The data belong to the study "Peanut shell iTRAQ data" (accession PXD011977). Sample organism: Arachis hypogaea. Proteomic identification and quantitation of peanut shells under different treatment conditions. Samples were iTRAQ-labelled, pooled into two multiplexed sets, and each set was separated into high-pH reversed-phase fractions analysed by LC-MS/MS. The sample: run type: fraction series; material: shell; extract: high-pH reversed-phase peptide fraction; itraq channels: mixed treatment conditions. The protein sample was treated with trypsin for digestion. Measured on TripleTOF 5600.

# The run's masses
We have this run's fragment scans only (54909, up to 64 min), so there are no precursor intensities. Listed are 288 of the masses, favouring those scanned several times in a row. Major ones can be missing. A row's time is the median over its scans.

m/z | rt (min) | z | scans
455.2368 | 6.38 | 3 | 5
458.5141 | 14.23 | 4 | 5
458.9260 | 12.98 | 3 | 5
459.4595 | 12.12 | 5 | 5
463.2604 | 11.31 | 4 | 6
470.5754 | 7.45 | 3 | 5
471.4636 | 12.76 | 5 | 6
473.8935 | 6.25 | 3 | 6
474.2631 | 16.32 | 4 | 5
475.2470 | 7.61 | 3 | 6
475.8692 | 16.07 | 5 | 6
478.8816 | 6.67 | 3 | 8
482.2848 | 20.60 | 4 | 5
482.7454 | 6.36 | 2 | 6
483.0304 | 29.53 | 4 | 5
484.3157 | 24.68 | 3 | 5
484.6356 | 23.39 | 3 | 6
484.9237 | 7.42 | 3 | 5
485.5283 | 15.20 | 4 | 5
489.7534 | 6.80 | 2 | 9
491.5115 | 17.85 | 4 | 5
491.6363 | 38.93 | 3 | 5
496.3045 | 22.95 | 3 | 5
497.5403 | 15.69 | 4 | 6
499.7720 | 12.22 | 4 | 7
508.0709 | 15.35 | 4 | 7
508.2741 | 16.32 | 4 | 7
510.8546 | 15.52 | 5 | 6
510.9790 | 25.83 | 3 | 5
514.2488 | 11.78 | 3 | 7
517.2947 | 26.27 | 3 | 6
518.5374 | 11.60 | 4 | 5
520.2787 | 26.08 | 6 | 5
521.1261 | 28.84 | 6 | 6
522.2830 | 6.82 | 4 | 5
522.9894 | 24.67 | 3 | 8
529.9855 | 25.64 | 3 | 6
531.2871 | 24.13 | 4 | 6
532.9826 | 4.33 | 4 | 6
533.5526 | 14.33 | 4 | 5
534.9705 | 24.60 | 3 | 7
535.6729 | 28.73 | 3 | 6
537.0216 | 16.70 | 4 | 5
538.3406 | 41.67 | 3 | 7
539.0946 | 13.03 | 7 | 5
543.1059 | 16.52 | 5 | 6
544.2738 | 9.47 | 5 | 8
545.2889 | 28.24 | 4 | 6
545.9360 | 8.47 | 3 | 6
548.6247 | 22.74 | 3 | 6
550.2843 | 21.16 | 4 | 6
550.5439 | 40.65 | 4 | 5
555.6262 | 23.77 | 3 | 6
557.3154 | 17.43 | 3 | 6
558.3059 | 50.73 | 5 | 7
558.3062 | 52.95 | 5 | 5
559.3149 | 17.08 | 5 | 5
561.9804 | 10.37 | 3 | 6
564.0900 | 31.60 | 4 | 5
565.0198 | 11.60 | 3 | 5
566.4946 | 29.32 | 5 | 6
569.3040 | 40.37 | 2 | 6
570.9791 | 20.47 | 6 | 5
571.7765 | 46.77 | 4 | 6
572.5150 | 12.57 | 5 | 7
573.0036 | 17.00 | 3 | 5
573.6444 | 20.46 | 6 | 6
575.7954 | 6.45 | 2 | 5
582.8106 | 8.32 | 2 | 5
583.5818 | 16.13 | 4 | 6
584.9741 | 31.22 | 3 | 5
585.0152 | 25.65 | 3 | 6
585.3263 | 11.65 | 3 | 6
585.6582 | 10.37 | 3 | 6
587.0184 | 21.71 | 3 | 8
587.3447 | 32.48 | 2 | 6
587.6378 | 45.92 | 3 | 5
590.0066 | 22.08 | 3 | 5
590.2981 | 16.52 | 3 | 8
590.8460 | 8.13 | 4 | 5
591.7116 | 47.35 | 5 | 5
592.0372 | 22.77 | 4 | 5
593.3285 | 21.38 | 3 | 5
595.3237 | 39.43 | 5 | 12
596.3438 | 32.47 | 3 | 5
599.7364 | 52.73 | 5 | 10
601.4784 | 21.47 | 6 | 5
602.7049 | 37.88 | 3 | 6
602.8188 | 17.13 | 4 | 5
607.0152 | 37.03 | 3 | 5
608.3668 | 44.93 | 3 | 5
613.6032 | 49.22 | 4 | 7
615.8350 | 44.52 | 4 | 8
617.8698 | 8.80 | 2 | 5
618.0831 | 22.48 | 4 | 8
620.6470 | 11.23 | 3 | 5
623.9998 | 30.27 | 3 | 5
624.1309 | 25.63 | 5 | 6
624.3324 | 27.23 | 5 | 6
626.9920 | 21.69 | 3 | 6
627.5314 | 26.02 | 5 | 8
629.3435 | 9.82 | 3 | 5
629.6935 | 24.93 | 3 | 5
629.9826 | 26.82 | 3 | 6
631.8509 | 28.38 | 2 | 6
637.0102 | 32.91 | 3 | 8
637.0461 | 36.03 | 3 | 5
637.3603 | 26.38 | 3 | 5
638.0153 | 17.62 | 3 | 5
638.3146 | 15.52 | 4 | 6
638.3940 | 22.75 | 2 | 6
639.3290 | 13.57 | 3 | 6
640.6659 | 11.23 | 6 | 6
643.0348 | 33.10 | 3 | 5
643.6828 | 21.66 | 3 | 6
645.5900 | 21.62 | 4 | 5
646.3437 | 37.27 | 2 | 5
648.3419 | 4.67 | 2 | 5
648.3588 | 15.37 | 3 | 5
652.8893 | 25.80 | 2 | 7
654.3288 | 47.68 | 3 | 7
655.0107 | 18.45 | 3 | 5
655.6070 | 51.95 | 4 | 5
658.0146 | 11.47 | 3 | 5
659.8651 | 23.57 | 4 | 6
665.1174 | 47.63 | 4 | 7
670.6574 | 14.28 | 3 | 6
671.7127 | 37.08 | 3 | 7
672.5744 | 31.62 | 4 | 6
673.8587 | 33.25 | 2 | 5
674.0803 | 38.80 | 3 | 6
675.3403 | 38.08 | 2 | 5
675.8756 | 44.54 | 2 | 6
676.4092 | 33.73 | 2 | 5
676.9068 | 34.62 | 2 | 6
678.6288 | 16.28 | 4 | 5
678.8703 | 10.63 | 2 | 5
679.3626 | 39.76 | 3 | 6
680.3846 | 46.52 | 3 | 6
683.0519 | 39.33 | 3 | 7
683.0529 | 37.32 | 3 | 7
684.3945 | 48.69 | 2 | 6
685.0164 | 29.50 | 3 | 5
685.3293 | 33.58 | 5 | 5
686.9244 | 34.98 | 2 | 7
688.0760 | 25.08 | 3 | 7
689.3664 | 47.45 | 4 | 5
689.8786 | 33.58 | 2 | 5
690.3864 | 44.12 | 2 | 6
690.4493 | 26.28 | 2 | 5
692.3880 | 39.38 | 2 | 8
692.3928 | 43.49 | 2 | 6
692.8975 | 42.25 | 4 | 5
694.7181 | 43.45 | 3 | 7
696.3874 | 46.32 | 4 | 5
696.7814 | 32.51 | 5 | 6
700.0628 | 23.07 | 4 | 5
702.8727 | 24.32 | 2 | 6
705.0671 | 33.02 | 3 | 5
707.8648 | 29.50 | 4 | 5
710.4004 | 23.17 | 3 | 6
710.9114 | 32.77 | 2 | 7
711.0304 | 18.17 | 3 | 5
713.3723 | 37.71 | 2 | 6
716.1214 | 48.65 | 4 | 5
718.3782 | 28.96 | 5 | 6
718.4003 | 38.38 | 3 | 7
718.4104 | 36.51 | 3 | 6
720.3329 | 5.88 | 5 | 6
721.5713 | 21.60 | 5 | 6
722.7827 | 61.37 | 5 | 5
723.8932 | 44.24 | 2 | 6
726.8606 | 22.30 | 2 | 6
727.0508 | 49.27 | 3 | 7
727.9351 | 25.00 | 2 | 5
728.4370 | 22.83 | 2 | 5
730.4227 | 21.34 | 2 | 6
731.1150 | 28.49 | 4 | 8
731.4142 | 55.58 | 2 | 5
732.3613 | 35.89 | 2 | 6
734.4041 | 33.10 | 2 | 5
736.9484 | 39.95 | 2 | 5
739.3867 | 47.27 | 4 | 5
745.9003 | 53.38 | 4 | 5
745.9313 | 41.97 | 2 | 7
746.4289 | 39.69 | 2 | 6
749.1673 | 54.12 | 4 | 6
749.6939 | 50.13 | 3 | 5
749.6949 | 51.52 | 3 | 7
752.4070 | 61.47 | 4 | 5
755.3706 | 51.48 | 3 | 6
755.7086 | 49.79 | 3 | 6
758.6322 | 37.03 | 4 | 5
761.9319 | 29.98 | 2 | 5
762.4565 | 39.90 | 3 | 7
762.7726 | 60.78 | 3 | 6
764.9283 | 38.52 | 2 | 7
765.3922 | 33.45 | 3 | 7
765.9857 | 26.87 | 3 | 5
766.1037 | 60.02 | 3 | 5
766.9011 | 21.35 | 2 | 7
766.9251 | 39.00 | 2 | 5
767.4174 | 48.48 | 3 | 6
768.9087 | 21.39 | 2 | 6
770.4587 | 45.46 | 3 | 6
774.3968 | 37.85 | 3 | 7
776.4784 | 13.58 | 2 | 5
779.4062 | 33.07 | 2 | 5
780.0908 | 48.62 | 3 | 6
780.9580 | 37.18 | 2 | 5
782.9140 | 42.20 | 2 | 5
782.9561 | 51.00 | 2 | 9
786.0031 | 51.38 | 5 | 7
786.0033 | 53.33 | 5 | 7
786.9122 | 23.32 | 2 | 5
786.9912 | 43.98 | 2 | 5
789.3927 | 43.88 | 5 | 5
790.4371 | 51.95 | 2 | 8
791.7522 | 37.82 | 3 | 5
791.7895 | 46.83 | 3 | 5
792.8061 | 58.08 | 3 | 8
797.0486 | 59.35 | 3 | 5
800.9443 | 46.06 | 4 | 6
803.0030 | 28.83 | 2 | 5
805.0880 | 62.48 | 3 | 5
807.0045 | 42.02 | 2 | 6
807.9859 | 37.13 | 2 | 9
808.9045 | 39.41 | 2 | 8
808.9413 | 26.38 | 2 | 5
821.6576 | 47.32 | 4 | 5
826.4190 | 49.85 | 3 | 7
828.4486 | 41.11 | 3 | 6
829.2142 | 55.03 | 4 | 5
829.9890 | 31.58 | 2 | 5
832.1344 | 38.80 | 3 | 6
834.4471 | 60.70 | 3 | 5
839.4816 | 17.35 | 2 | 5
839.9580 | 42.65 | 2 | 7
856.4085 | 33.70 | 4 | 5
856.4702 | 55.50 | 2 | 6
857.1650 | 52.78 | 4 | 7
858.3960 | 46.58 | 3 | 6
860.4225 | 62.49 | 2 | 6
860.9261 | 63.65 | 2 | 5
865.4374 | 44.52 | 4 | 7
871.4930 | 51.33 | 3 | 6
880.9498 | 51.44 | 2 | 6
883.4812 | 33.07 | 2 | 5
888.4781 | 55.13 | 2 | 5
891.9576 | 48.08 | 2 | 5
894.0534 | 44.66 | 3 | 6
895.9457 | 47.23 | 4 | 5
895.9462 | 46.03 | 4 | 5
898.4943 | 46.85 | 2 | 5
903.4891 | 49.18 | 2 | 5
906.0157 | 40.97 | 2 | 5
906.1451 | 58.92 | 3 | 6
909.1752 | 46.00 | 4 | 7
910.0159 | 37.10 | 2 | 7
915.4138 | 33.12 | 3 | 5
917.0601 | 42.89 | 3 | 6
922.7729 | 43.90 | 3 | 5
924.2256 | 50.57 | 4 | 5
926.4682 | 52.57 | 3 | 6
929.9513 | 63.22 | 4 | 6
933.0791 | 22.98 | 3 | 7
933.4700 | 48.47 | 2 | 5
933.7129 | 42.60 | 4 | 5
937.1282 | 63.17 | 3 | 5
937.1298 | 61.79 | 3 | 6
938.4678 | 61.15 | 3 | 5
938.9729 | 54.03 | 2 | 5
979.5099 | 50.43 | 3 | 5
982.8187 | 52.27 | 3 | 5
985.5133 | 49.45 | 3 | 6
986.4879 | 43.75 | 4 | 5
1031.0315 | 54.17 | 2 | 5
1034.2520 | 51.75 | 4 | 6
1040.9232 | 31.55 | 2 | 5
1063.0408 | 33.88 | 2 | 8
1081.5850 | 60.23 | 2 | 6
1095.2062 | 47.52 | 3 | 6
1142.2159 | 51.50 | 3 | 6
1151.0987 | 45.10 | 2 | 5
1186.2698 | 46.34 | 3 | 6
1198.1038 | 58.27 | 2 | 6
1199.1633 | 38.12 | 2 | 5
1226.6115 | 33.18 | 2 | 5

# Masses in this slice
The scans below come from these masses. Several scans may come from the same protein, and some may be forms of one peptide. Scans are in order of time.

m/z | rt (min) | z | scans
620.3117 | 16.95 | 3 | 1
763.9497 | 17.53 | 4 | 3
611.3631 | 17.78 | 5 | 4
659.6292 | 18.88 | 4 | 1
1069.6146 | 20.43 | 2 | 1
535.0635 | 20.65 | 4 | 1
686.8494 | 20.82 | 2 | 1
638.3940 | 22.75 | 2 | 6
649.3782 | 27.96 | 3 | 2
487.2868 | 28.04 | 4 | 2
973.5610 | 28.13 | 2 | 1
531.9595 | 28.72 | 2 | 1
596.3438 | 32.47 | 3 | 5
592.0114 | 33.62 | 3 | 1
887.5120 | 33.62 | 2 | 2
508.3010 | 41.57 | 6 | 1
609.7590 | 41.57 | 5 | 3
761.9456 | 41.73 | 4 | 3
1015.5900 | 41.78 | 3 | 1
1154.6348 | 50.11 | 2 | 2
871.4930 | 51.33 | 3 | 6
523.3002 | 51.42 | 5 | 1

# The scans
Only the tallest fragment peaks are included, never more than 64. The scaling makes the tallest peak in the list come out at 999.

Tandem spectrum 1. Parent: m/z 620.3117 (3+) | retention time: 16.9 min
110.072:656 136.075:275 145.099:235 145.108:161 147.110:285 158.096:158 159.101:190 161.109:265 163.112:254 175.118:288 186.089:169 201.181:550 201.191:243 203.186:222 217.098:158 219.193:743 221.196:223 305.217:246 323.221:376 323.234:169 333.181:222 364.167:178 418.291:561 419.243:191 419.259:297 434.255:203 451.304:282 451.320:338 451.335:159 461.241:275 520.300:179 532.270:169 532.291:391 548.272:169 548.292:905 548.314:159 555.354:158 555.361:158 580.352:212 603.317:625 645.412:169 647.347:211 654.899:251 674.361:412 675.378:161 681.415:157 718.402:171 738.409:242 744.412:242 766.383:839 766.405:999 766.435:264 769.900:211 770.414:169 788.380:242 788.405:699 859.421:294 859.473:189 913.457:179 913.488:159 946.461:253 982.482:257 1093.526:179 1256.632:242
Ranked matches:
1) (itraq8)-NEAFFSANAAAQASR [99%]
From: a variant or close relative of 5-methyltetrahydropteroyltriglutamate--homocysteine S-methyltransferase (Ahy_B06g084100, A0A444YR86)
Explained peaks:
y1: 175.118
y3: 333.181
y4: 461.241
y5: 532.291
y6: 603.317
y7: 674.361
y8: 788.405
y9: 859.421
y10: 946.461
y11: 1093.526
b1: 419.259
b2: 548.292
b4: 766.405
b5: 913.457
b9: 1256.632
b6-18: 982.482
a2: 520.300

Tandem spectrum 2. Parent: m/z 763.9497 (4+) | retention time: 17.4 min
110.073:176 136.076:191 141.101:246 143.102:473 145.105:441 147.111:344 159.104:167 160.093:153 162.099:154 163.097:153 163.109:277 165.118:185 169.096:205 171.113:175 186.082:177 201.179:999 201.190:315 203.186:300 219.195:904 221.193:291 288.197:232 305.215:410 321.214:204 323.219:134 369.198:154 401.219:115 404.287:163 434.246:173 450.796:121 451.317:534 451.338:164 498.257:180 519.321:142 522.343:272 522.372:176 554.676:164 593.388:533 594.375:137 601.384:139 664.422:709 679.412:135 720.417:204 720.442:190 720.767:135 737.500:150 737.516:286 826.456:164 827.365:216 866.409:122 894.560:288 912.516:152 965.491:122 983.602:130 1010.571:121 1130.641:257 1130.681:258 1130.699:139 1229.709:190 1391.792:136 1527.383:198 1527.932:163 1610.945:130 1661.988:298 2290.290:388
Ranked matches:
1) (itraq8)-K(itraq8)YTEVK(itraq8)PALTN(deam)MVAAAK(itraq8) [85%]
From: 5-methyltetrahydropteroyltriglutamate--homocysteine S-methyltransferase (Ahy_B06g084100, A0A444YR86)
Explained peaks:
y1: 451.317
y3: 593.388
y4: 664.422
y11: 1391.792
b1: 737.516
b2^2: 450.796
b4: 1130.681
b6^3: 554.676
b11^3: 720.442
b12: 2290.290
b3-18: 983.602
internal PALTN(deam): 498.257
Y immonium: 136.076
cleaved tag: 305.215

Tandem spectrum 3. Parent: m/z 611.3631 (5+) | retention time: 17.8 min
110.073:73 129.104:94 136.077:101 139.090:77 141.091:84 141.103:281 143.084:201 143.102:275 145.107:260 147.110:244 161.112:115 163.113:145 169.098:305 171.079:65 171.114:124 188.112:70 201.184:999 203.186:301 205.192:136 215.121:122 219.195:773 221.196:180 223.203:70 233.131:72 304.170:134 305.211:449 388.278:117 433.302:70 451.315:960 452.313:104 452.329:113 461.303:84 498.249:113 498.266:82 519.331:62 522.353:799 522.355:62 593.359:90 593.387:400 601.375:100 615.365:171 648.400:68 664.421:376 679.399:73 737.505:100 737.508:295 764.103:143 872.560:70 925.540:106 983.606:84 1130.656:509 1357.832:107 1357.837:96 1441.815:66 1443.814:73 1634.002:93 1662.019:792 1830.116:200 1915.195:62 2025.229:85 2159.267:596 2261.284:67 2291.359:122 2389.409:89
Ranked matches:
1) (itraq8)-K(itraq8)YTEVK(itraq8)PALTN(deam)MVAAAK(itraq8) [50%]
2) (itraq8)-K(itraq8)YTEVK(itraq8)PALTNMVAAAK(itraq8) as its M+1 isotope [45%]
The extra dalton could be deamidation or an isotope peak.
From: 5-methyltetrahydropteroyltriglutamate--homocysteine S-methyltransferase (Ahy_B06g084100, A0A444YR86)
Explained peaks, taking the likeliest candidate:
y1: 451.315
y2: 522.355
y3: 593.387
y4: 664.421
b1: 737.508
b4: 1130.656
b5^2: 615.365
b6: 1662.019
b8: 1830.116
b9^3: 648.400
b11: 2159.267
b12^3: 764.103
b13: 2389.409
y1-18: 433.302
b3-18: 983.606
a2: 872.560
internal PALTN(deam): 498.249
Y immonium: 136.077
cleaved tag: 305.211

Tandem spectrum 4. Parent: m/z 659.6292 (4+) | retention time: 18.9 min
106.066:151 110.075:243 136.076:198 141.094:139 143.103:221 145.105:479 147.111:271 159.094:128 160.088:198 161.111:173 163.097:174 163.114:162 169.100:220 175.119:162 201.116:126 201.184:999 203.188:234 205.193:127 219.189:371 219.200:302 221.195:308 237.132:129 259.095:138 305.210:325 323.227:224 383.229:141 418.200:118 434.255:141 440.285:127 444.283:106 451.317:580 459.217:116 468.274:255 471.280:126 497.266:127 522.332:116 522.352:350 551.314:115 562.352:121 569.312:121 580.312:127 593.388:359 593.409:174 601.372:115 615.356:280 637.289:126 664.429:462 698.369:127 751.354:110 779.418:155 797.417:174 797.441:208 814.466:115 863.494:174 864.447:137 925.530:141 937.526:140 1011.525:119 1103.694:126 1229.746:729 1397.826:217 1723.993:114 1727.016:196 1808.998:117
Relative to scan 2, the neutral mass is about 417.28 Da lighter. Recurring here: that scan's y1, y3 and y4.
Ranked matches:
1) (itraq8)-YTEVK(itraq8)PALTNM(ox)VAAAK(itraq8) [99%]
From: 5-methyltetrahydropteroyltriglutamate--homocysteine S-methyltransferase (Ahy_B06g084100, A0A444YR86)
Explained peaks:
y1: 451.317
y2: 522.352
y3: 593.388
y4: 664.429
b1: 468.274
b2: 569.312
b3: 698.369
b4: 797.441
b5: 1229.746
b7: 1397.826
b10^2: 863.494
b2-18: 551.314
b4-18: 779.418
a1: 440.285
internal PALT: 383.229
Y immonium: 136.076
cleaved tag: 305.210

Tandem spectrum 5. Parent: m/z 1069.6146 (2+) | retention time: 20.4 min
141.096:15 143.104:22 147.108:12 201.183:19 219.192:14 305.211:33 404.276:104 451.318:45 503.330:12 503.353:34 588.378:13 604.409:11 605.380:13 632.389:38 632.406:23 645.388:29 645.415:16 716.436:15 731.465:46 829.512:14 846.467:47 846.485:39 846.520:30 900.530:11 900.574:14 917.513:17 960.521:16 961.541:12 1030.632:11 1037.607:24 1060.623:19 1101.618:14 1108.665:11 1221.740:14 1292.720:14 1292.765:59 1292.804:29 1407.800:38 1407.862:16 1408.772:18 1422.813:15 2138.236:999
Ranked matches:
1) (itraq8)-VVEVN(deam)ALAHALAGHK(itraq8) [99%]
From: 5-methyltetrahydropteroyltriglutamate--homocysteine S-methyltransferase (Ahy_B06g084100, A0A444YR86)
Explained peaks:
y1: 451.318
y2: 588.378
y3: 645.388
y4: 716.436
y5: 829.512
y6: 900.574
y7: 1037.607
y8: 1108.665
y9: 1221.740
y10: 1292.765
y11: 1407.800
b1: 404.276
b2: 503.353
b3: 632.389
b4: 731.465
b5: 846.485
b6: 917.513
b11: 1422.813
b10-17: 1292.720
a3: 604.409
precursor-18^2: 1060.623
cleaved tag: 305.211

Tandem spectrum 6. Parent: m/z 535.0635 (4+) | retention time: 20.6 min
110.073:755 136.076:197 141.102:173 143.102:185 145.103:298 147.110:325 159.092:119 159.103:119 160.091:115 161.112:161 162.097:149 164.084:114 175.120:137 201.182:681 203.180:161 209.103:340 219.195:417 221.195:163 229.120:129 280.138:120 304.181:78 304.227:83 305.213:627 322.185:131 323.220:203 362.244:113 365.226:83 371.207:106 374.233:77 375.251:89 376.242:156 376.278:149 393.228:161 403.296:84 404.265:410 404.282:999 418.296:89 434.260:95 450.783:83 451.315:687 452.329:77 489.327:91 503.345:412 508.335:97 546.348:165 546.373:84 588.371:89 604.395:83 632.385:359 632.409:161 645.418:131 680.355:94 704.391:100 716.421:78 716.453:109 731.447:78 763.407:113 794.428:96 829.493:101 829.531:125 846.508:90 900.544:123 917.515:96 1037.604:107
Against scan 5, the neutral mass is about 0.99 Da lighter. The peaks in common include that scan's b1, b2, b3, b4, y1, y2, y4 and y7.
Ranked matches:
1) (itraq8)-VVEVNALAHALAGHK(itraq8) [99%]
From: 5-methyltetrahydropteroyltriglutamate--homocysteine S-methyltransferase (Ahy_B06g084100, A0A444YR86)
Explained peaks:
y1: 451.315
y2: 588.371
y4: 716.421
y6: 900.544
y6^2: 450.783
y7: 1037.604
b1: 404.282
b2: 503.345
b3: 632.385
b4: 731.447
a1: 376.278
a3: 604.395
internal AHA: 280.138
internal LAH: 322.185
H immonium: 110.073

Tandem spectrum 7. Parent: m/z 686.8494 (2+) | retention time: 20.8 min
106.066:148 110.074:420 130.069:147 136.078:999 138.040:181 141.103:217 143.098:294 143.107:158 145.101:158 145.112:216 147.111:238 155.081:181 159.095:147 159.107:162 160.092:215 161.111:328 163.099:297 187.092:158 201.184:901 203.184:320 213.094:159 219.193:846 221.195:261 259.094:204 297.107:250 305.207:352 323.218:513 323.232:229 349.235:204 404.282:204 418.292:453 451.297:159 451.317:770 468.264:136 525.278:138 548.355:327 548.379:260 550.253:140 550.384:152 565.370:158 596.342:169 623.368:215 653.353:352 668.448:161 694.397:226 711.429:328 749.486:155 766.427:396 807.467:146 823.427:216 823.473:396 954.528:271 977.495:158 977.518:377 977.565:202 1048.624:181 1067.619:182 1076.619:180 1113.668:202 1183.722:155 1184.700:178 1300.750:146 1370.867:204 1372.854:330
Ranked matches:
1) (itraq8)-YGAGIGPGVYD [98%]
From: 5-methyltetrahydropteroyltriglutamate--homocysteine S-methyltransferase (Ahy_B06g084100, A0A444YR86)
Explained peaks:
y2: 297.107
y5: 550.253
b3: 596.342
b4: 653.353
b5: 766.427
b6: 823.473
b8: 977.518
b9: 1076.619
Y immonium: 136.078

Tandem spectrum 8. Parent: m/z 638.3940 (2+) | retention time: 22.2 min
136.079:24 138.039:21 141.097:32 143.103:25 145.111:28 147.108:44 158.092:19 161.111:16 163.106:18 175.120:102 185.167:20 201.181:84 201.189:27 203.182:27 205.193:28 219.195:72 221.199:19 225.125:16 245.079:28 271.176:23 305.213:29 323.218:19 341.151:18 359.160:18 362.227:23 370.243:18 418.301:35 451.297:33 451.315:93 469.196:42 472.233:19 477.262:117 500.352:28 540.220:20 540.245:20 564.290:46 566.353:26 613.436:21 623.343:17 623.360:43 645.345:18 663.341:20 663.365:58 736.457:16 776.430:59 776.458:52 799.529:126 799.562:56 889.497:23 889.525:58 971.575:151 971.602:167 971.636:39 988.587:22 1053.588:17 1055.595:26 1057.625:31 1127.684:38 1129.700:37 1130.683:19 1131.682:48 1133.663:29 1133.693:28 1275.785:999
Ranked matches:
1) (itraq8)-GDSVIIVLR [99%]
From: Small nuclear ribonucleoprotein Sm D2 (Ahy_B03g062442, A0A444ZUM2)
Explained peaks:
y1: 175.120
y4: 500.352
y5: 613.436
y7: 799.529
b1: 362.227
b2: 477.262
b3: 564.290
b4: 663.365
b5: 776.458
b6: 889.525
b7: 988.587
y1-17: 158.092
y2-17: 271.176
y3-17: 370.243
b4-18: 645.345
precursor: 1275.785
cleaved tag: 305.213

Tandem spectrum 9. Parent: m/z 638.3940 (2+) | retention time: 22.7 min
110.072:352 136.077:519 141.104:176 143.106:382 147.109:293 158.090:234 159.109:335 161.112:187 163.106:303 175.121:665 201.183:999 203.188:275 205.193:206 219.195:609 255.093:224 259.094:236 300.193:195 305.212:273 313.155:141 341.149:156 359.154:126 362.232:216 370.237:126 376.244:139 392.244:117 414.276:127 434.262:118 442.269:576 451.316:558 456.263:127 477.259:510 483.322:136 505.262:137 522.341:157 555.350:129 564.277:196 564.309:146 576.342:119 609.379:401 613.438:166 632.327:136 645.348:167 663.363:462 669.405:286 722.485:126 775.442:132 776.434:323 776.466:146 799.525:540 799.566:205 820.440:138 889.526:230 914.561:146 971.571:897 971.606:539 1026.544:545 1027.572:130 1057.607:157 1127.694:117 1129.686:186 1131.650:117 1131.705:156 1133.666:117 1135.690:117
The same precursor as scan 8 and at about the same time. Shared peaks include that scan's b1, b2, b4, b6, y1, y5 and y7.
Ranked matches:
1) (itraq8)-GDSVIIVLR [99%]
From: Small nuclear ribonucleoprotein Sm D2 (Ahy_B03g062442, A0A444ZUM2)
Explained peaks:
y1: 175.121
y5: 613.438
y7: 799.525
y8: 914.561
b1: 362.232
b2: 477.259
b4: 663.363
b5: 776.434
b6: 889.526
y1-17: 158.090
y4-17: 483.322
b4-18: 645.348
internal SVI: 300.193
cleaved tag: 305.212

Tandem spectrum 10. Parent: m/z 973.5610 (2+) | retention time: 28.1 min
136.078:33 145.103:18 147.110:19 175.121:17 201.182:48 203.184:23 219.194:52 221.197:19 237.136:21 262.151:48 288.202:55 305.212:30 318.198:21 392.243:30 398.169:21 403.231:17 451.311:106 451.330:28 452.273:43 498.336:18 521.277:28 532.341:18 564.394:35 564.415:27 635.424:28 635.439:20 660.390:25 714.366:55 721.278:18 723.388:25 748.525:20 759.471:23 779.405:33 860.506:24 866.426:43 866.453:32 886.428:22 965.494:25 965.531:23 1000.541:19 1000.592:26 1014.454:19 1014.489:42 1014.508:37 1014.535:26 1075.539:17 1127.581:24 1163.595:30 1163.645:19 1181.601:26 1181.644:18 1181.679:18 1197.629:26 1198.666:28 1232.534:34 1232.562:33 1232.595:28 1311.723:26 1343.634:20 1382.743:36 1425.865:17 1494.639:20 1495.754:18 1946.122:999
Ranked matches:
1) (itraq8)-SETTYQIALAIK(itraq8) [99%]
From: 5-methyltetrahydropteroyltriglutamate--homocysteine S-methyltransferase (Ahy_B06g084100, A0A444YR86)
Explained peaks:
y1: 451.311
y2: 564.394
y3: 635.439
y4: 748.525
y10: 1425.865
b1: 392.243
b2: 521.277
b4: 723.388
b5: 886.428
b6: 1014.508
b7: 1127.581
b9: 1311.723
b10: 1382.743
b8-17: 1181.601
Y immonium: 136.078
cleaved tag: 305.212
Another precursor seems to contribute: (itraq8)-NLQVTASYPDGQSYQVSYNVDLR [z=3] - y2 288.202, y3 403.231, b2 532.341, y6 779.405, b5 860.506, b8 1181.644

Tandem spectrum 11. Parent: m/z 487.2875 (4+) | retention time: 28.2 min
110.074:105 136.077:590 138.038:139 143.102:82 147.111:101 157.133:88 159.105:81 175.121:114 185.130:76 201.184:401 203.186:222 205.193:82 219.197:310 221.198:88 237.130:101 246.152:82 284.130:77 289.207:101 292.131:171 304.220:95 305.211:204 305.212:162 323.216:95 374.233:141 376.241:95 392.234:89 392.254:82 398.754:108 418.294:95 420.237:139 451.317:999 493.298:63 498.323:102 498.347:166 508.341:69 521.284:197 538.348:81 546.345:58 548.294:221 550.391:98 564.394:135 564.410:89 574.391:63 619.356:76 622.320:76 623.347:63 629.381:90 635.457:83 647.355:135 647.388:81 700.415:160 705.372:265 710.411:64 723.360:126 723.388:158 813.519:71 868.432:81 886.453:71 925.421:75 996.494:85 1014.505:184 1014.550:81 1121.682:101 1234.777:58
The same neutral mass as scan 10, at another charge and at about the same time. Recurring here: that scan's b2, b4, b6 and y1.
Ranked matches:
1) (itraq8)-SETTYQIALAIK(itraq8) [99%]
From: 5-methyltetrahydropteroyltriglutamate--homocysteine S-methyltransferase (Ahy_B06g084100, A0A444YR86)
Explained peaks:
y1: 451.317
y2: 564.410
b2: 521.284
b4: 723.388
b5: 886.453
b6: 1014.505
b4-18: 705.372
b5-18: 868.432
b6-18: 996.494
a2: 493.298
Y immonium: 136.077
cleaved tag: 305.212

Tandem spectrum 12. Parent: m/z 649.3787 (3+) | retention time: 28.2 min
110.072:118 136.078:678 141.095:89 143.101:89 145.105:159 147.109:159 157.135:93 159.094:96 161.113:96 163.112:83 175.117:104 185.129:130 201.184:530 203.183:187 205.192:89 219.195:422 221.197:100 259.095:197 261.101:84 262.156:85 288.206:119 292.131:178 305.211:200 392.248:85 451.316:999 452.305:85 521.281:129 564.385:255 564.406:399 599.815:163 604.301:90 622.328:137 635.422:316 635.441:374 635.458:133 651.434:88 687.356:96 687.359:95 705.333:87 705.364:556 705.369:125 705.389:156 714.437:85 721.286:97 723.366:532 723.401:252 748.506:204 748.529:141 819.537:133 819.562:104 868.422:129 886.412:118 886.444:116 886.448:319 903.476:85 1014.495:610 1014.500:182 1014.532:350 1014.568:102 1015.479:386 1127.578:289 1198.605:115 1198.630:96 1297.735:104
The same neutral mass as scan 11, in a different charge state and at about the same time. Recurring here: scan 11's b2, b5, b6, y1 and y2.
Ranked matches:
1) (itraq8)-SETTYQIALAIK(itraq8) [99%]
From: 5-methyltetrahydropteroyltriglutamate--homocysteine S-methyltransferase (Ahy_B06g084100, A0A444YR86)
Explained peaks:
y1: 451.316
y2: 564.406
y3: 635.441
y4: 748.529
y5: 819.562
b1: 392.248
b2: 521.281
b3: 622.328
b5: 886.448
b6: 1014.500
b7: 1127.578
b8: 1198.630
b4-18: 705.369
b5-18: 868.422
Y immonium: 136.078
cleaved tag: 305.211

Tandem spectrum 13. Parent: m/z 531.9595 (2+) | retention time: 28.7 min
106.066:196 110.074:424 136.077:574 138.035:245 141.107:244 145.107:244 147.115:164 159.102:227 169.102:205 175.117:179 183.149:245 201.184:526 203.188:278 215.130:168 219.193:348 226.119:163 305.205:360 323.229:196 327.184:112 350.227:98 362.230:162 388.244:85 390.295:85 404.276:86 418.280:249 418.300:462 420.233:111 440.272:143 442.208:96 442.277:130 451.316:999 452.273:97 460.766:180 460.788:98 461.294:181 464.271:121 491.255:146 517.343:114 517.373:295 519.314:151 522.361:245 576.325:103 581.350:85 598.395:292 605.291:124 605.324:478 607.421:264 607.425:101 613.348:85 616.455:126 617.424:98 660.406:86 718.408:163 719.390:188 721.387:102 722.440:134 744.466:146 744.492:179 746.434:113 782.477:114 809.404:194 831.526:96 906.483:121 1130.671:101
Ranked matches: no peptide assigned

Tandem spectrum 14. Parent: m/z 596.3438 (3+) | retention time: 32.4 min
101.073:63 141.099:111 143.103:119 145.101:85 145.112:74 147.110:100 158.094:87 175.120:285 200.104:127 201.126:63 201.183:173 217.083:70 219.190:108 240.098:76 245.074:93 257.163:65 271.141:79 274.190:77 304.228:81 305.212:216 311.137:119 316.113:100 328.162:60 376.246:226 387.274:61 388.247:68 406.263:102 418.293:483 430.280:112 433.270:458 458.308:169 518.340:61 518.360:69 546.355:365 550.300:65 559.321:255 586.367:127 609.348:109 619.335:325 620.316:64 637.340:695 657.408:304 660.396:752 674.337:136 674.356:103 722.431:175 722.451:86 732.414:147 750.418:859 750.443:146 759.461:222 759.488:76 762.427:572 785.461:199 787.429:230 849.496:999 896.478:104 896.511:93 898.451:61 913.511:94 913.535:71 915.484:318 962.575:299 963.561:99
Ranked matches:
1) (itraq8)-AGINVIQIDEAALR [99%]
From: 5-methyltetrahydropteroyltriglutamate--homocysteine S-methyltransferase (Ahy_B06g084100, A0A444YR86)
Explained peaks:
y1: 175.120
y4: 430.280
y5: 559.321
y6: 674.356
y7: 787.429
y8: 915.484
b1: 376.246
b2: 433.270
b3: 546.355
b4: 660.396
b5: 759.461
y1-17: 158.094
y8-17: 898.451
a3: 518.360
internal DEA: 316.113
cleaved tag: 305.212

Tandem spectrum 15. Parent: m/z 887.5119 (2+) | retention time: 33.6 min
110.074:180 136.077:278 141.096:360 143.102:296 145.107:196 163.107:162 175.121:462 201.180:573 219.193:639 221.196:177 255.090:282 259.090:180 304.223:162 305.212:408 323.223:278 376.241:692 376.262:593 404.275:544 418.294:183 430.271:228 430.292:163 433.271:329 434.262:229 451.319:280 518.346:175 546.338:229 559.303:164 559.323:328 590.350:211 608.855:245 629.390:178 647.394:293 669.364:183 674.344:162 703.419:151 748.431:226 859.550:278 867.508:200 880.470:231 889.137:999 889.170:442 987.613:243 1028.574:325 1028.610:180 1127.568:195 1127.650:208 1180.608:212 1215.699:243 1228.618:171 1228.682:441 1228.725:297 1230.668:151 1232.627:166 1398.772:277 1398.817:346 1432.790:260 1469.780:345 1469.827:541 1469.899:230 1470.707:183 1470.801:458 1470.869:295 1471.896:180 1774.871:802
Ranked matches:
1) (itraq8)-AGITVIQIDEAALR [99%]
From: a variant or close relative of 5-methyltetrahydropteroyltriglutamate--homocysteine S-methyltransferase (Ahy_B06g084100, A0A444YR86)
Explained peaks:
y1: 175.121
y4: 430.271
y5: 559.323
y6: 674.344
y9: 1028.574
y10: 1127.650
y11: 1228.682
y13: 1398.817
b2: 433.271
b4: 647.394
b6: 859.550
b7: 987.613
b4-18: 629.390
b11-17: 1398.772
b12-17: 1469.827
cleaved tag: 305.212

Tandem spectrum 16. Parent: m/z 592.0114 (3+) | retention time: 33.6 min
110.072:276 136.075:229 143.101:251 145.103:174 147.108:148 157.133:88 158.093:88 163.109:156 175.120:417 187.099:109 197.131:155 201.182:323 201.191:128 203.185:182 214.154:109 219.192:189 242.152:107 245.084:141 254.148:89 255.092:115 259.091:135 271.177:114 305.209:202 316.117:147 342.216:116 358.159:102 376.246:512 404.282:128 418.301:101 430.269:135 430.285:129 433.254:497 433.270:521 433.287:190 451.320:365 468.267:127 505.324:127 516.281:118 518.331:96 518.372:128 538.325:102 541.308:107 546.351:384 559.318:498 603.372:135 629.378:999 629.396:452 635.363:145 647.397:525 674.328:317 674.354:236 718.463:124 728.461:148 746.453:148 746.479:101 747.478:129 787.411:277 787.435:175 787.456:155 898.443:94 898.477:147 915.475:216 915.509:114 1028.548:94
Same neutral mass as scan 15, in a different charge state and at about the same time. Shared peaks include scan 15's b2, b4, y1, y5 and y6.
Ranked matches:
1) (itraq8)-AGITVIQIDEAALR [99%]
From: a variant or close relative of 5-methyltetrahydropteroyltriglutamate--homocysteine S-methyltransferase (Ahy_B06g084100, A0A444YR86)
Explained peaks:
y1: 175.120
y4: 430.285
y5: 559.318
y6: 674.354
y7: 787.435
y8: 915.475
b1: 376.246
b2: 433.270
b3: 546.351
b4: 647.397
b5: 746.479
y1-17: 158.093
y2-17: 271.177
y3-17: 342.216
y5-18: 541.308
y8-17: 898.477
b4-18: 629.396
b5-18: 728.461
internal IDE: 358.159

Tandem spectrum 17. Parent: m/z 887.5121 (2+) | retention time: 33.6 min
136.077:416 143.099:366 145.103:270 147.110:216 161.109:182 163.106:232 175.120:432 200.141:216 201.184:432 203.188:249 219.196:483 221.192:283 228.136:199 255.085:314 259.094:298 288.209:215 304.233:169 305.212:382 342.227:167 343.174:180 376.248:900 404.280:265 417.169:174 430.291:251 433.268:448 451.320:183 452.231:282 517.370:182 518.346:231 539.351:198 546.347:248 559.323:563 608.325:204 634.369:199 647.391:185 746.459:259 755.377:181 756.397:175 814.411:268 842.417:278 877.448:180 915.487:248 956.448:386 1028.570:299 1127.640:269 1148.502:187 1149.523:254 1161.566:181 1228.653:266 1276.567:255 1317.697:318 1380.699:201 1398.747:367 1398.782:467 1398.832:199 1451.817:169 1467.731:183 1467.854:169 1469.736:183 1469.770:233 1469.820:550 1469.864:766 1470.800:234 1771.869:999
The same precursor as scan 15 and at about the same time. Recurring here: that scan's b2, b4, y1, y5, y9 and y10.
Ranked matches:
1) (itraq8)-AGITVIQIDEAALR [99%]
From: a variant or close relative of 5-methyltetrahydropteroyltriglutamate--homocysteine S-methyltransferase (Ahy_B06g084100, A0A444YR86)
Explained peaks:
y1: 175.120
y5: 559.323
y8: 915.487
y9: 1028.570
y10: 1127.640
y13: 1398.782
b1: 376.248
b2: 433.268
b3: 546.347
b4: 647.391
b5: 746.459
b12-17: 1469.820
cleaved tag: 305.212

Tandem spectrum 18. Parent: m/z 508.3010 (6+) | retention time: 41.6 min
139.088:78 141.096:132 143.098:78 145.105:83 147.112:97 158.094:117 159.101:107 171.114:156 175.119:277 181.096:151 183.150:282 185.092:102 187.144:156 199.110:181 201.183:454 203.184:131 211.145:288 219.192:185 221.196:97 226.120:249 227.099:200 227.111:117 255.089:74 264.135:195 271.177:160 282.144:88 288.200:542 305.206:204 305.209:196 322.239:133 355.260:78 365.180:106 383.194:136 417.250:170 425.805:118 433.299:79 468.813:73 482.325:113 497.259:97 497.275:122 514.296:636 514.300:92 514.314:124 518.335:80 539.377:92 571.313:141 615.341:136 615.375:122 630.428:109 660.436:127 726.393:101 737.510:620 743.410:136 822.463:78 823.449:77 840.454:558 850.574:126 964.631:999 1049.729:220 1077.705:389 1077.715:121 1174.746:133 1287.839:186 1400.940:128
Ranked matches:
1) (itraq8)-K(itraq8)LNLPILPTTTIGSFPQTPELR [99%]
From: 5-methyltetrahydropteroyltriglutamate--homocysteine S-methyltransferase (Ahy_B06g084100, A0A444YR86)
Explained peaks:
y1: 175.119
y2: 288.200
y3: 417.250
y4: 514.300
y5: 615.341
y6: 743.410
y7: 840.454
b1: 737.510
b2^2: 425.805
b3: 964.631
b4: 1077.715
b6: 1287.839
b7: 1400.940
y1-17: 158.094
y2-17: 271.177
y4-17: 497.275
y6-17: 726.393
y7-18: 822.463
a4: 1049.729
cleaved tag: 305.209

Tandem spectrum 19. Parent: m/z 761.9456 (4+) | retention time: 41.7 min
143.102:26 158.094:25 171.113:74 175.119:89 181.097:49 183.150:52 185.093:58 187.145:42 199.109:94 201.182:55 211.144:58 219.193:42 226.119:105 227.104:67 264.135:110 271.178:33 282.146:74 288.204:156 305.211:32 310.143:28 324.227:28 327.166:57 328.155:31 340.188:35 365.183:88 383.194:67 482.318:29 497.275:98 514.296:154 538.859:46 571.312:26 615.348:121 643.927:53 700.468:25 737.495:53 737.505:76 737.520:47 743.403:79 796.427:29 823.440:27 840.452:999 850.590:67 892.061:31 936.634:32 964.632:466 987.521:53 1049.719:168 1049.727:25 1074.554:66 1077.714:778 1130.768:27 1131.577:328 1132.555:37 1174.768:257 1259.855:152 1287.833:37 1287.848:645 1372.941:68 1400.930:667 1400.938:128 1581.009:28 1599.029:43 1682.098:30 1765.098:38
Same neutral mass as scan 18, in a different charge state and at about the same time. Shared peaks include scan 18's b6, b7, y1, y2, y4, y5, y6 and y7.
Ranked matches:
1) (itraq8)-K(itraq8)LNLPILPTTTIGSFPQTPELR [99%]
From: 5-methyltetrahydropteroyltriglutamate--homocysteine S-methyltransferase (Ahy_B06g084100, A0A444YR86)
Explained peaks:
y1: 175.119
y2: 288.204
y4: 514.296
y5: 615.348
y6: 743.403
y7: 840.452
y8: 987.521
y9: 1074.554
y10: 1131.577
b1: 737.520
b2: 850.590
b3: 964.632
b4: 1077.714
b5: 1174.768
b6: 1287.848
b7: 1400.938
b9: 1599.029
y1-17: 158.094
y2-17: 271.178
y4-17: 497.275
y7-17: 823.440
b9-18: 1581.009
b10-18: 1682.098
b11-18^2: 892.061
a3: 936.634
a4: 1049.727
a6: 1259.855
a7: 1372.941
internal IG: 171.113
internal PT-18: 181.097
internal LP-28: 183.150
internal PT: 199.109
internal LP: 211.144
internal PQ: 226.119
internal LPI: 324.227
internal PQT: 327.166
internal PEL: 340.188
cleaved tag: 305.211

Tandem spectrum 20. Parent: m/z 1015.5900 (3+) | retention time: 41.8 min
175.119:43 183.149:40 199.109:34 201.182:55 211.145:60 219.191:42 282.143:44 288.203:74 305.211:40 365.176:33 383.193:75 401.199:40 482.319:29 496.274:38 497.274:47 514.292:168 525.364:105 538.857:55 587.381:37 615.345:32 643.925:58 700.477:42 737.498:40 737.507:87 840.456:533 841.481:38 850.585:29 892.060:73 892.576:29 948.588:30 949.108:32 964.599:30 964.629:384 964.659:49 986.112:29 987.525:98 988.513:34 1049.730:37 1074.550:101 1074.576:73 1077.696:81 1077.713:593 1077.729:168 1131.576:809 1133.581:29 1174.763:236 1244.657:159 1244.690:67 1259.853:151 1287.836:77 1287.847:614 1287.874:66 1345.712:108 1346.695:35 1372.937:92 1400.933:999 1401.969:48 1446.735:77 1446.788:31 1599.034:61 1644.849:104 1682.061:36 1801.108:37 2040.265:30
The same neutral mass as scan 19, at another charge and at about the same time. Recurring here: that scan's y1, y2, y4, y5, y7, y8, y9 and y10.
Ranked matches:
1) (itraq8)-K(itraq8)LNLPILPTTTIGSFPQTPELR [99%]
From: 5-methyltetrahydropteroyltriglutamate--homocysteine S-methyltransferase (Ahy_B06g084100, A0A444YR86)
Explained peaks:
y1: 175.119
y2: 288.203
y4: 514.292
y5: 615.345
y7: 840.456
y8: 987.525
y9: 1074.550
y10: 1131.576
y11: 1244.657
y12: 1345.712
y13: 1446.735
y15: 1644.849
b1: 737.507
b2: 850.585
b3: 964.629
b4: 1077.729
b5: 1174.763
b6: 1287.874
b7: 1400.933
b9: 1599.034
b11: 1801.108
b13^2: 986.112
y4-17: 497.274
b10-18: 1682.061
b11-18^2: 892.060
b11-17^2: 892.576
b12-18^2: 948.588
b12-17^2: 949.108
b14-18: 2040.265
a6: 1259.853
a7: 1372.937
internal LP-28: 183.149
internal PT: 199.109
internal LP: 211.145
internal PTTT: 401.199
cleaved tag: 305.211

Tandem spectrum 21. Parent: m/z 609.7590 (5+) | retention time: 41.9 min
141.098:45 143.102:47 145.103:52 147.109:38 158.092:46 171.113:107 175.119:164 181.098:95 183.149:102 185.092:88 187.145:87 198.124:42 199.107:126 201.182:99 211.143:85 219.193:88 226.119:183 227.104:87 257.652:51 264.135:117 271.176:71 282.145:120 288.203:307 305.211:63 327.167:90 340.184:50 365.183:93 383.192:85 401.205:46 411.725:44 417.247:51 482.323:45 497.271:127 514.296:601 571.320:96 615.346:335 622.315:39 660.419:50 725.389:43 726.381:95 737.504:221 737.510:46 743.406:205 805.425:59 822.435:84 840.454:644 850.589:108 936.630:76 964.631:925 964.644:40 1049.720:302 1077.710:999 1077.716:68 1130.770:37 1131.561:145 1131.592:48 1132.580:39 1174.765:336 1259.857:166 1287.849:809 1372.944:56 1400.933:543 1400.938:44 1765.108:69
The same neutral mass as scan 18, in a different charge state and at about the same time. Shared peaks include scan 18's b7, y1, y2, y3, y4, y5, y6 and y7.
Ranked matches:
1) (itraq8)-K(itraq8)LNLPILPTTTIGSFPQTPELR [99%]
From: 5-methyltetrahydropteroyltriglutamate--homocysteine S-methyltransferase (Ahy_B06g084100, A0A444YR86)
Explained peaks:
y1: 175.119
y2: 288.203
y3: 417.247
y4: 514.296
y4^2: 257.652
y5: 615.346
y6: 743.406
y7: 840.454
y10: 1131.592
b1: 737.510
b2: 850.589
b3: 964.644
b4: 1077.716
b5: 1174.765
b6: 1287.849
b7: 1400.938
y1-17: 158.092
y2-17: 271.176
y4-17: 497.271
y6-18: 725.389
y6-17: 726.381
y7-18: 822.435
y7-18^2: 411.725
a3: 936.630
a4: 1049.720
a6: 1259.857
a7: 1372.944
internal IG: 171.113
internal PT-18: 181.098
internal LP-28: 183.149
internal PQ-28: 198.124
internal PT: 199.107
internal LP: 211.143
internal PQ: 226.119
internal PE: 227.104
internal PQT: 327.167
internal PEL: 340.184
internal PTTT: 401.205
cleaved tag: 305.211

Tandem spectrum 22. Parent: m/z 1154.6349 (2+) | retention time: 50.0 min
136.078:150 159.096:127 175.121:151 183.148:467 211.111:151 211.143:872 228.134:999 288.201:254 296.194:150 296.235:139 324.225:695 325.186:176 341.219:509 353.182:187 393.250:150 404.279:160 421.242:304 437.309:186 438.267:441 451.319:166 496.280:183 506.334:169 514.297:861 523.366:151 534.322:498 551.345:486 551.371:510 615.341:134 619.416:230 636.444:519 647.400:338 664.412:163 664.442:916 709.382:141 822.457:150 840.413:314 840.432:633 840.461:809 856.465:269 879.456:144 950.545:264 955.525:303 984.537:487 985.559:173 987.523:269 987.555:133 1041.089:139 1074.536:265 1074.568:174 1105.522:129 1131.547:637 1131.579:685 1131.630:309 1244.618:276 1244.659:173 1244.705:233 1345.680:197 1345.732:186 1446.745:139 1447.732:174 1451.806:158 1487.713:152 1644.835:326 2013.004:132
Compared with scan 20, the neutral mass is about 736.49 Da lighter. Recurring here: scan 20's y7, y8, y9, y10, y11, y12, y13 and y15. Shifted by that mass: scan 20's b3 to 228.134 (b2 here), b5 to 438.267 (b4 here), b7 to 664.442 (b6 here).
Ranked matches:
1) LNLPILPTTTIGSFPQTPELR [99%]
From: 5-methyltetrahydropteroyltriglutamate--homocysteine S-methyltransferase (Ahy_B06g084100, A0A444YR86)
Explained peaks:
y1: 175.121
y2: 288.201
y4: 514.297
y5: 615.341
y7: 840.461
y8: 987.523
y9: 1074.568
y10: 1131.579
y11: 1244.659
y12: 1345.732
y13: 1446.745
y15: 1644.835
y18^2: 984.537
y19^2: 1041.089
b2: 228.134
b3: 341.219
b4: 438.267
b5: 551.345
b6: 664.442
y4-18: 496.280
y7-18: 822.457
b2-17: 211.111
b4-17: 421.242
b5-17: 534.322
b6-17: 647.400
b14-17: 1451.806
a6: 636.444
internal LP-28: 183.148
internal LP: 211.143
internal LPI: 324.225
internal NLP: 325.186
internal LPIL: 437.309

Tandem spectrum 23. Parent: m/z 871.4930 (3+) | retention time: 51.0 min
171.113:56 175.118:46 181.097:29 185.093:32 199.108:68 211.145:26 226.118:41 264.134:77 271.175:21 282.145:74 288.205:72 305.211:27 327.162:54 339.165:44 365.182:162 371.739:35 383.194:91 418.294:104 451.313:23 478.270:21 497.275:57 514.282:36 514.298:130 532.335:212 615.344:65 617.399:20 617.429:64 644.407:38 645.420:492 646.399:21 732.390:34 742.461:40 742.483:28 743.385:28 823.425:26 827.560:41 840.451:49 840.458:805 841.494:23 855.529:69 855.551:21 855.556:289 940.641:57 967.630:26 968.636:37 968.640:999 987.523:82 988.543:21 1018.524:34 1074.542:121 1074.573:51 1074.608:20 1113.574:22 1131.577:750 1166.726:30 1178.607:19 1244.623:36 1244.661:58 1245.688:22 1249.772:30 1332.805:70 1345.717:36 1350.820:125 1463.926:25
Relative to scan 22, this peptide measures about 304.20 Da heavier. Shared peaks include scan 22's y4, y5, y7, y8, y9, y10, y11 and y12. Moved by the same mass: scan 22's b2 to 532.335, b3 to 645.420, b4 to 742.483, b5 to 855.556, b6 to 968.640.
Ranked matches:
1) (itraq8)-LNLPILPTTTIGSFPQTPELR [99%]
From: 5-methyltetrahydropteroyltriglutamate--homocysteine S-methyltransferase (Ahy_B06g084100, A0A444YR86)
Explained peaks:
y1: 175.118
y2: 288.205
y4: 514.298
y5: 615.344
y7: 840.458
y8: 987.523
y9: 1074.573
y10: 1131.577
y11: 1244.661
y12: 1345.717
b1: 418.294
b2: 532.335
b3: 645.420
b4: 742.483
b5: 855.556
b6: 968.640
b8: 1166.726
y2-17: 271.175
y4-17: 497.275
y7-17: 823.425
y10-18: 1113.574
b9-18: 1249.772
b10-18: 1350.820
b11-18: 1463.926
a3: 617.429
a5: 827.560
a6: 940.641
internal IG: 171.113
internal PT-18: 181.097
internal PT: 199.108
internal LP: 211.145
internal PQ: 226.118
internal PTTTI: 514.282
cleaved tag: 305.211

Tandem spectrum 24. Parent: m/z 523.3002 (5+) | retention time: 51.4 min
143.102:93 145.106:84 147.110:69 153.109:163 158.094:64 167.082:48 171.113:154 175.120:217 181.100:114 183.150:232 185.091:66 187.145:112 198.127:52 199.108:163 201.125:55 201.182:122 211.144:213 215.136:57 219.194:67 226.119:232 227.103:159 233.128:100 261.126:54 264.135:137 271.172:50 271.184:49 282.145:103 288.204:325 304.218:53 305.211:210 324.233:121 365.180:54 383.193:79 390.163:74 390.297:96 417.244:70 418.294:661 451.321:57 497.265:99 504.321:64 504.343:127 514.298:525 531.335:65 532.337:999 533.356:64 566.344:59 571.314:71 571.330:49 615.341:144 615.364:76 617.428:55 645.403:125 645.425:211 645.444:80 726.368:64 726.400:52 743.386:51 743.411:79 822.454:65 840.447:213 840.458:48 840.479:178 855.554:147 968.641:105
The same neutral mass as scan 23, in a different charge state and at about the same time. Recurring here: scan 23's b3, b5, b6, y1, y2, y4, y5 and y7.
Ranked matches:
1) (itraq8)-LNLPILPTTTIGSFPQTPELR [99%]
From: 5-methyltetrahydropteroyltriglutamate--homocysteine S-methyltransferase (Ahy_B06g084100, A0A444YR86)
Explained peaks:
y1: 175.120
y2: 288.204
y3: 417.244
y4: 514.298
y5: 615.341
y6: 743.411
y7: 840.458
b1: 418.294
b2: 532.337
b3: 645.425
b5: 855.554
b6: 968.641
y1-17: 158.094
y2-17: 271.172
y4-17: 497.265
y6-17: 726.368
y7-18: 822.454
a1: 390.297
a2: 504.343
a3: 617.428
internal IG: 171.113
internal LP-28: 183.150
internal TI-28: 187.145
internal PT: 199.108
internal LP: 211.144
internal TI: 215.136
internal PQ: 226.119
internal PE: 227.103
cleaved tag: 305.211

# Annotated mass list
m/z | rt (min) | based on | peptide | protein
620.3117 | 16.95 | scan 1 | (itraq8)-NEAFFSANAAAQASR | a variant or close relative of 5-methyltetrahydropteroyltriglutamate--homocysteine S-methyltransferase (A0A444YR86)
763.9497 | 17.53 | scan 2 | (itraq8)-K(itraq8)YTEVK(itraq8)PALTN(deam)MVAAAK(itraq8) | 5-methyltetrahydropteroyltriglutamate--homocysteine S-methyltransferase (A0A444YR86)
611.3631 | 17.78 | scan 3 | (itraq8)-K(itraq8)YTEVK(itraq8)PALTN(deam)MVAAAK(itraq8) (uncertain) | 5-methyltetrahydropteroyltriglutamate--homocysteine S-methyltransferase (A0A444YR86)
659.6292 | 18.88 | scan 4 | (itraq8)-YTEVK(itraq8)PALTNM(ox)VAAAK(itraq8) | 5-methyltetrahydropteroyltriglutamate--homocysteine S-methyltransferase (A0A444YR86)
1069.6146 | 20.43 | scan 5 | (itraq8)-VVEVN(deam)ALAHALAGHK(itraq8) | 5-methyltetrahydropteroyltriglutamate--homocysteine S-methyltransferase (A0A444YR86)
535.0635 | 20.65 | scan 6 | (itraq8)-VVEVNALAHALAGHK(itraq8) | 5-methyltetrahydropteroyltriglutamate--homocysteine S-methyltransferase (A0A444YR86)
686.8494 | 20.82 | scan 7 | (itraq8)-YGAGIGPGVYD | 5-methyltetrahydropteroyltriglutamate--homocysteine S-methyltransferase (A0A444YR86)
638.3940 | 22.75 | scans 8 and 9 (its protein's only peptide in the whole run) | (itraq8)-GDSVIIVLR | Small nuclear ribonucleoprotein Sm D2 (A0A444ZUM2) (rests on one peptide)
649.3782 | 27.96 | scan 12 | (itraq8)-SETTYQIALAIK(itraq8) | 5-methyltetrahydropteroyltriglutamate--homocysteine S-methyltransferase (A0A444YR86)
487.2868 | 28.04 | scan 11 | (itraq8)-SETTYQIALAIK(itraq8) | 5-methyltetrahydropteroyltriglutamate--homocysteine S-methyltransferase (A0A444YR86)
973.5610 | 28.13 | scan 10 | (itraq8)-SETTYQIALAIK(itraq8) | 5-methyltetrahydropteroyltriglutamate--homocysteine S-methyltransferase (A0A444YR86)
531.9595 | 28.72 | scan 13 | not assigned | -
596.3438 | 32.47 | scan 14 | (itraq8)-AGINVIQIDEAALR | 5-methyltetrahydropteroyltriglutamate--homocysteine S-methyltransferase (A0A444YR86)
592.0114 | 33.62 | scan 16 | (itraq8)-AGITVIQIDEAALR | a variant or close relative of 5-methyltetrahydropteroyltriglutamate--homocysteine S-methyltransferase (A0A444YR86)
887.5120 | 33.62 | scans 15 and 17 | (itraq8)-AGITVIQIDEAALR | a variant or close relative of 5-methyltetrahydropteroyltriglutamate--homocysteine S-methyltransferase (A0A444YR86)
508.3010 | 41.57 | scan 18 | (itraq8)-K(itraq8)LNLPILPTTTIGSFPQTPELR | 5-methyltetrahydropteroyltriglutamate--homocysteine S-methyltransferase (A0A444YR86)
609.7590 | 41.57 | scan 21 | (itraq8)-K(itraq8)LNLPILPTTTIGSFPQTPELR | 5-methyltetrahydropteroyltriglutamate--homocysteine S-methyltransferase (A0A444YR86)
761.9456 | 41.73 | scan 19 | (itraq8)-K(itraq8)LNLPILPTTTIGSFPQTPELR | 5-methyltetrahydropteroyltriglutamate--homocysteine S-methyltransferase (A0A444YR86)
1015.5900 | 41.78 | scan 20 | (itraq8)-K(itraq8)LNLPILPTTTIGSFPQTPELR | 5-methyltetrahydropteroyltriglutamate--homocysteine S-methyltransferase (A0A444YR86)
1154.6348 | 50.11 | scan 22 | LNLPILPTTTIGSFPQTPELR | 5-methyltetrahydropteroyltriglutamate--homocysteine S-methyltransferase (A0A444YR86)
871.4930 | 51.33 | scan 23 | (itraq8)-LNLPILPTTTIGSFPQTPELR | 5-methyltetrahydropteroyltriglutamate--homocysteine S-methyltransferase (A0A444YR86)
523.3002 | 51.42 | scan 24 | (itraq8)-LNLPILPTTTIGSFPQTPELR | 5-methyltetrahydropteroyltriglutamate--homocysteine S-methyltransferase (A0A444YR86)

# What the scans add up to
- Scans 1, 2, 3, 4, 5, 6, 7, 10, 11, 12, 14, 15, 16, 17, 18, 19, 20, 21, 22, 23 and 24: 10 peptides of 5-methyltetrahydropteroyltriglutamate--homocysteine S-methyltransferase (Ahy_B06g084100, A0A444YR86) or of its close relatives.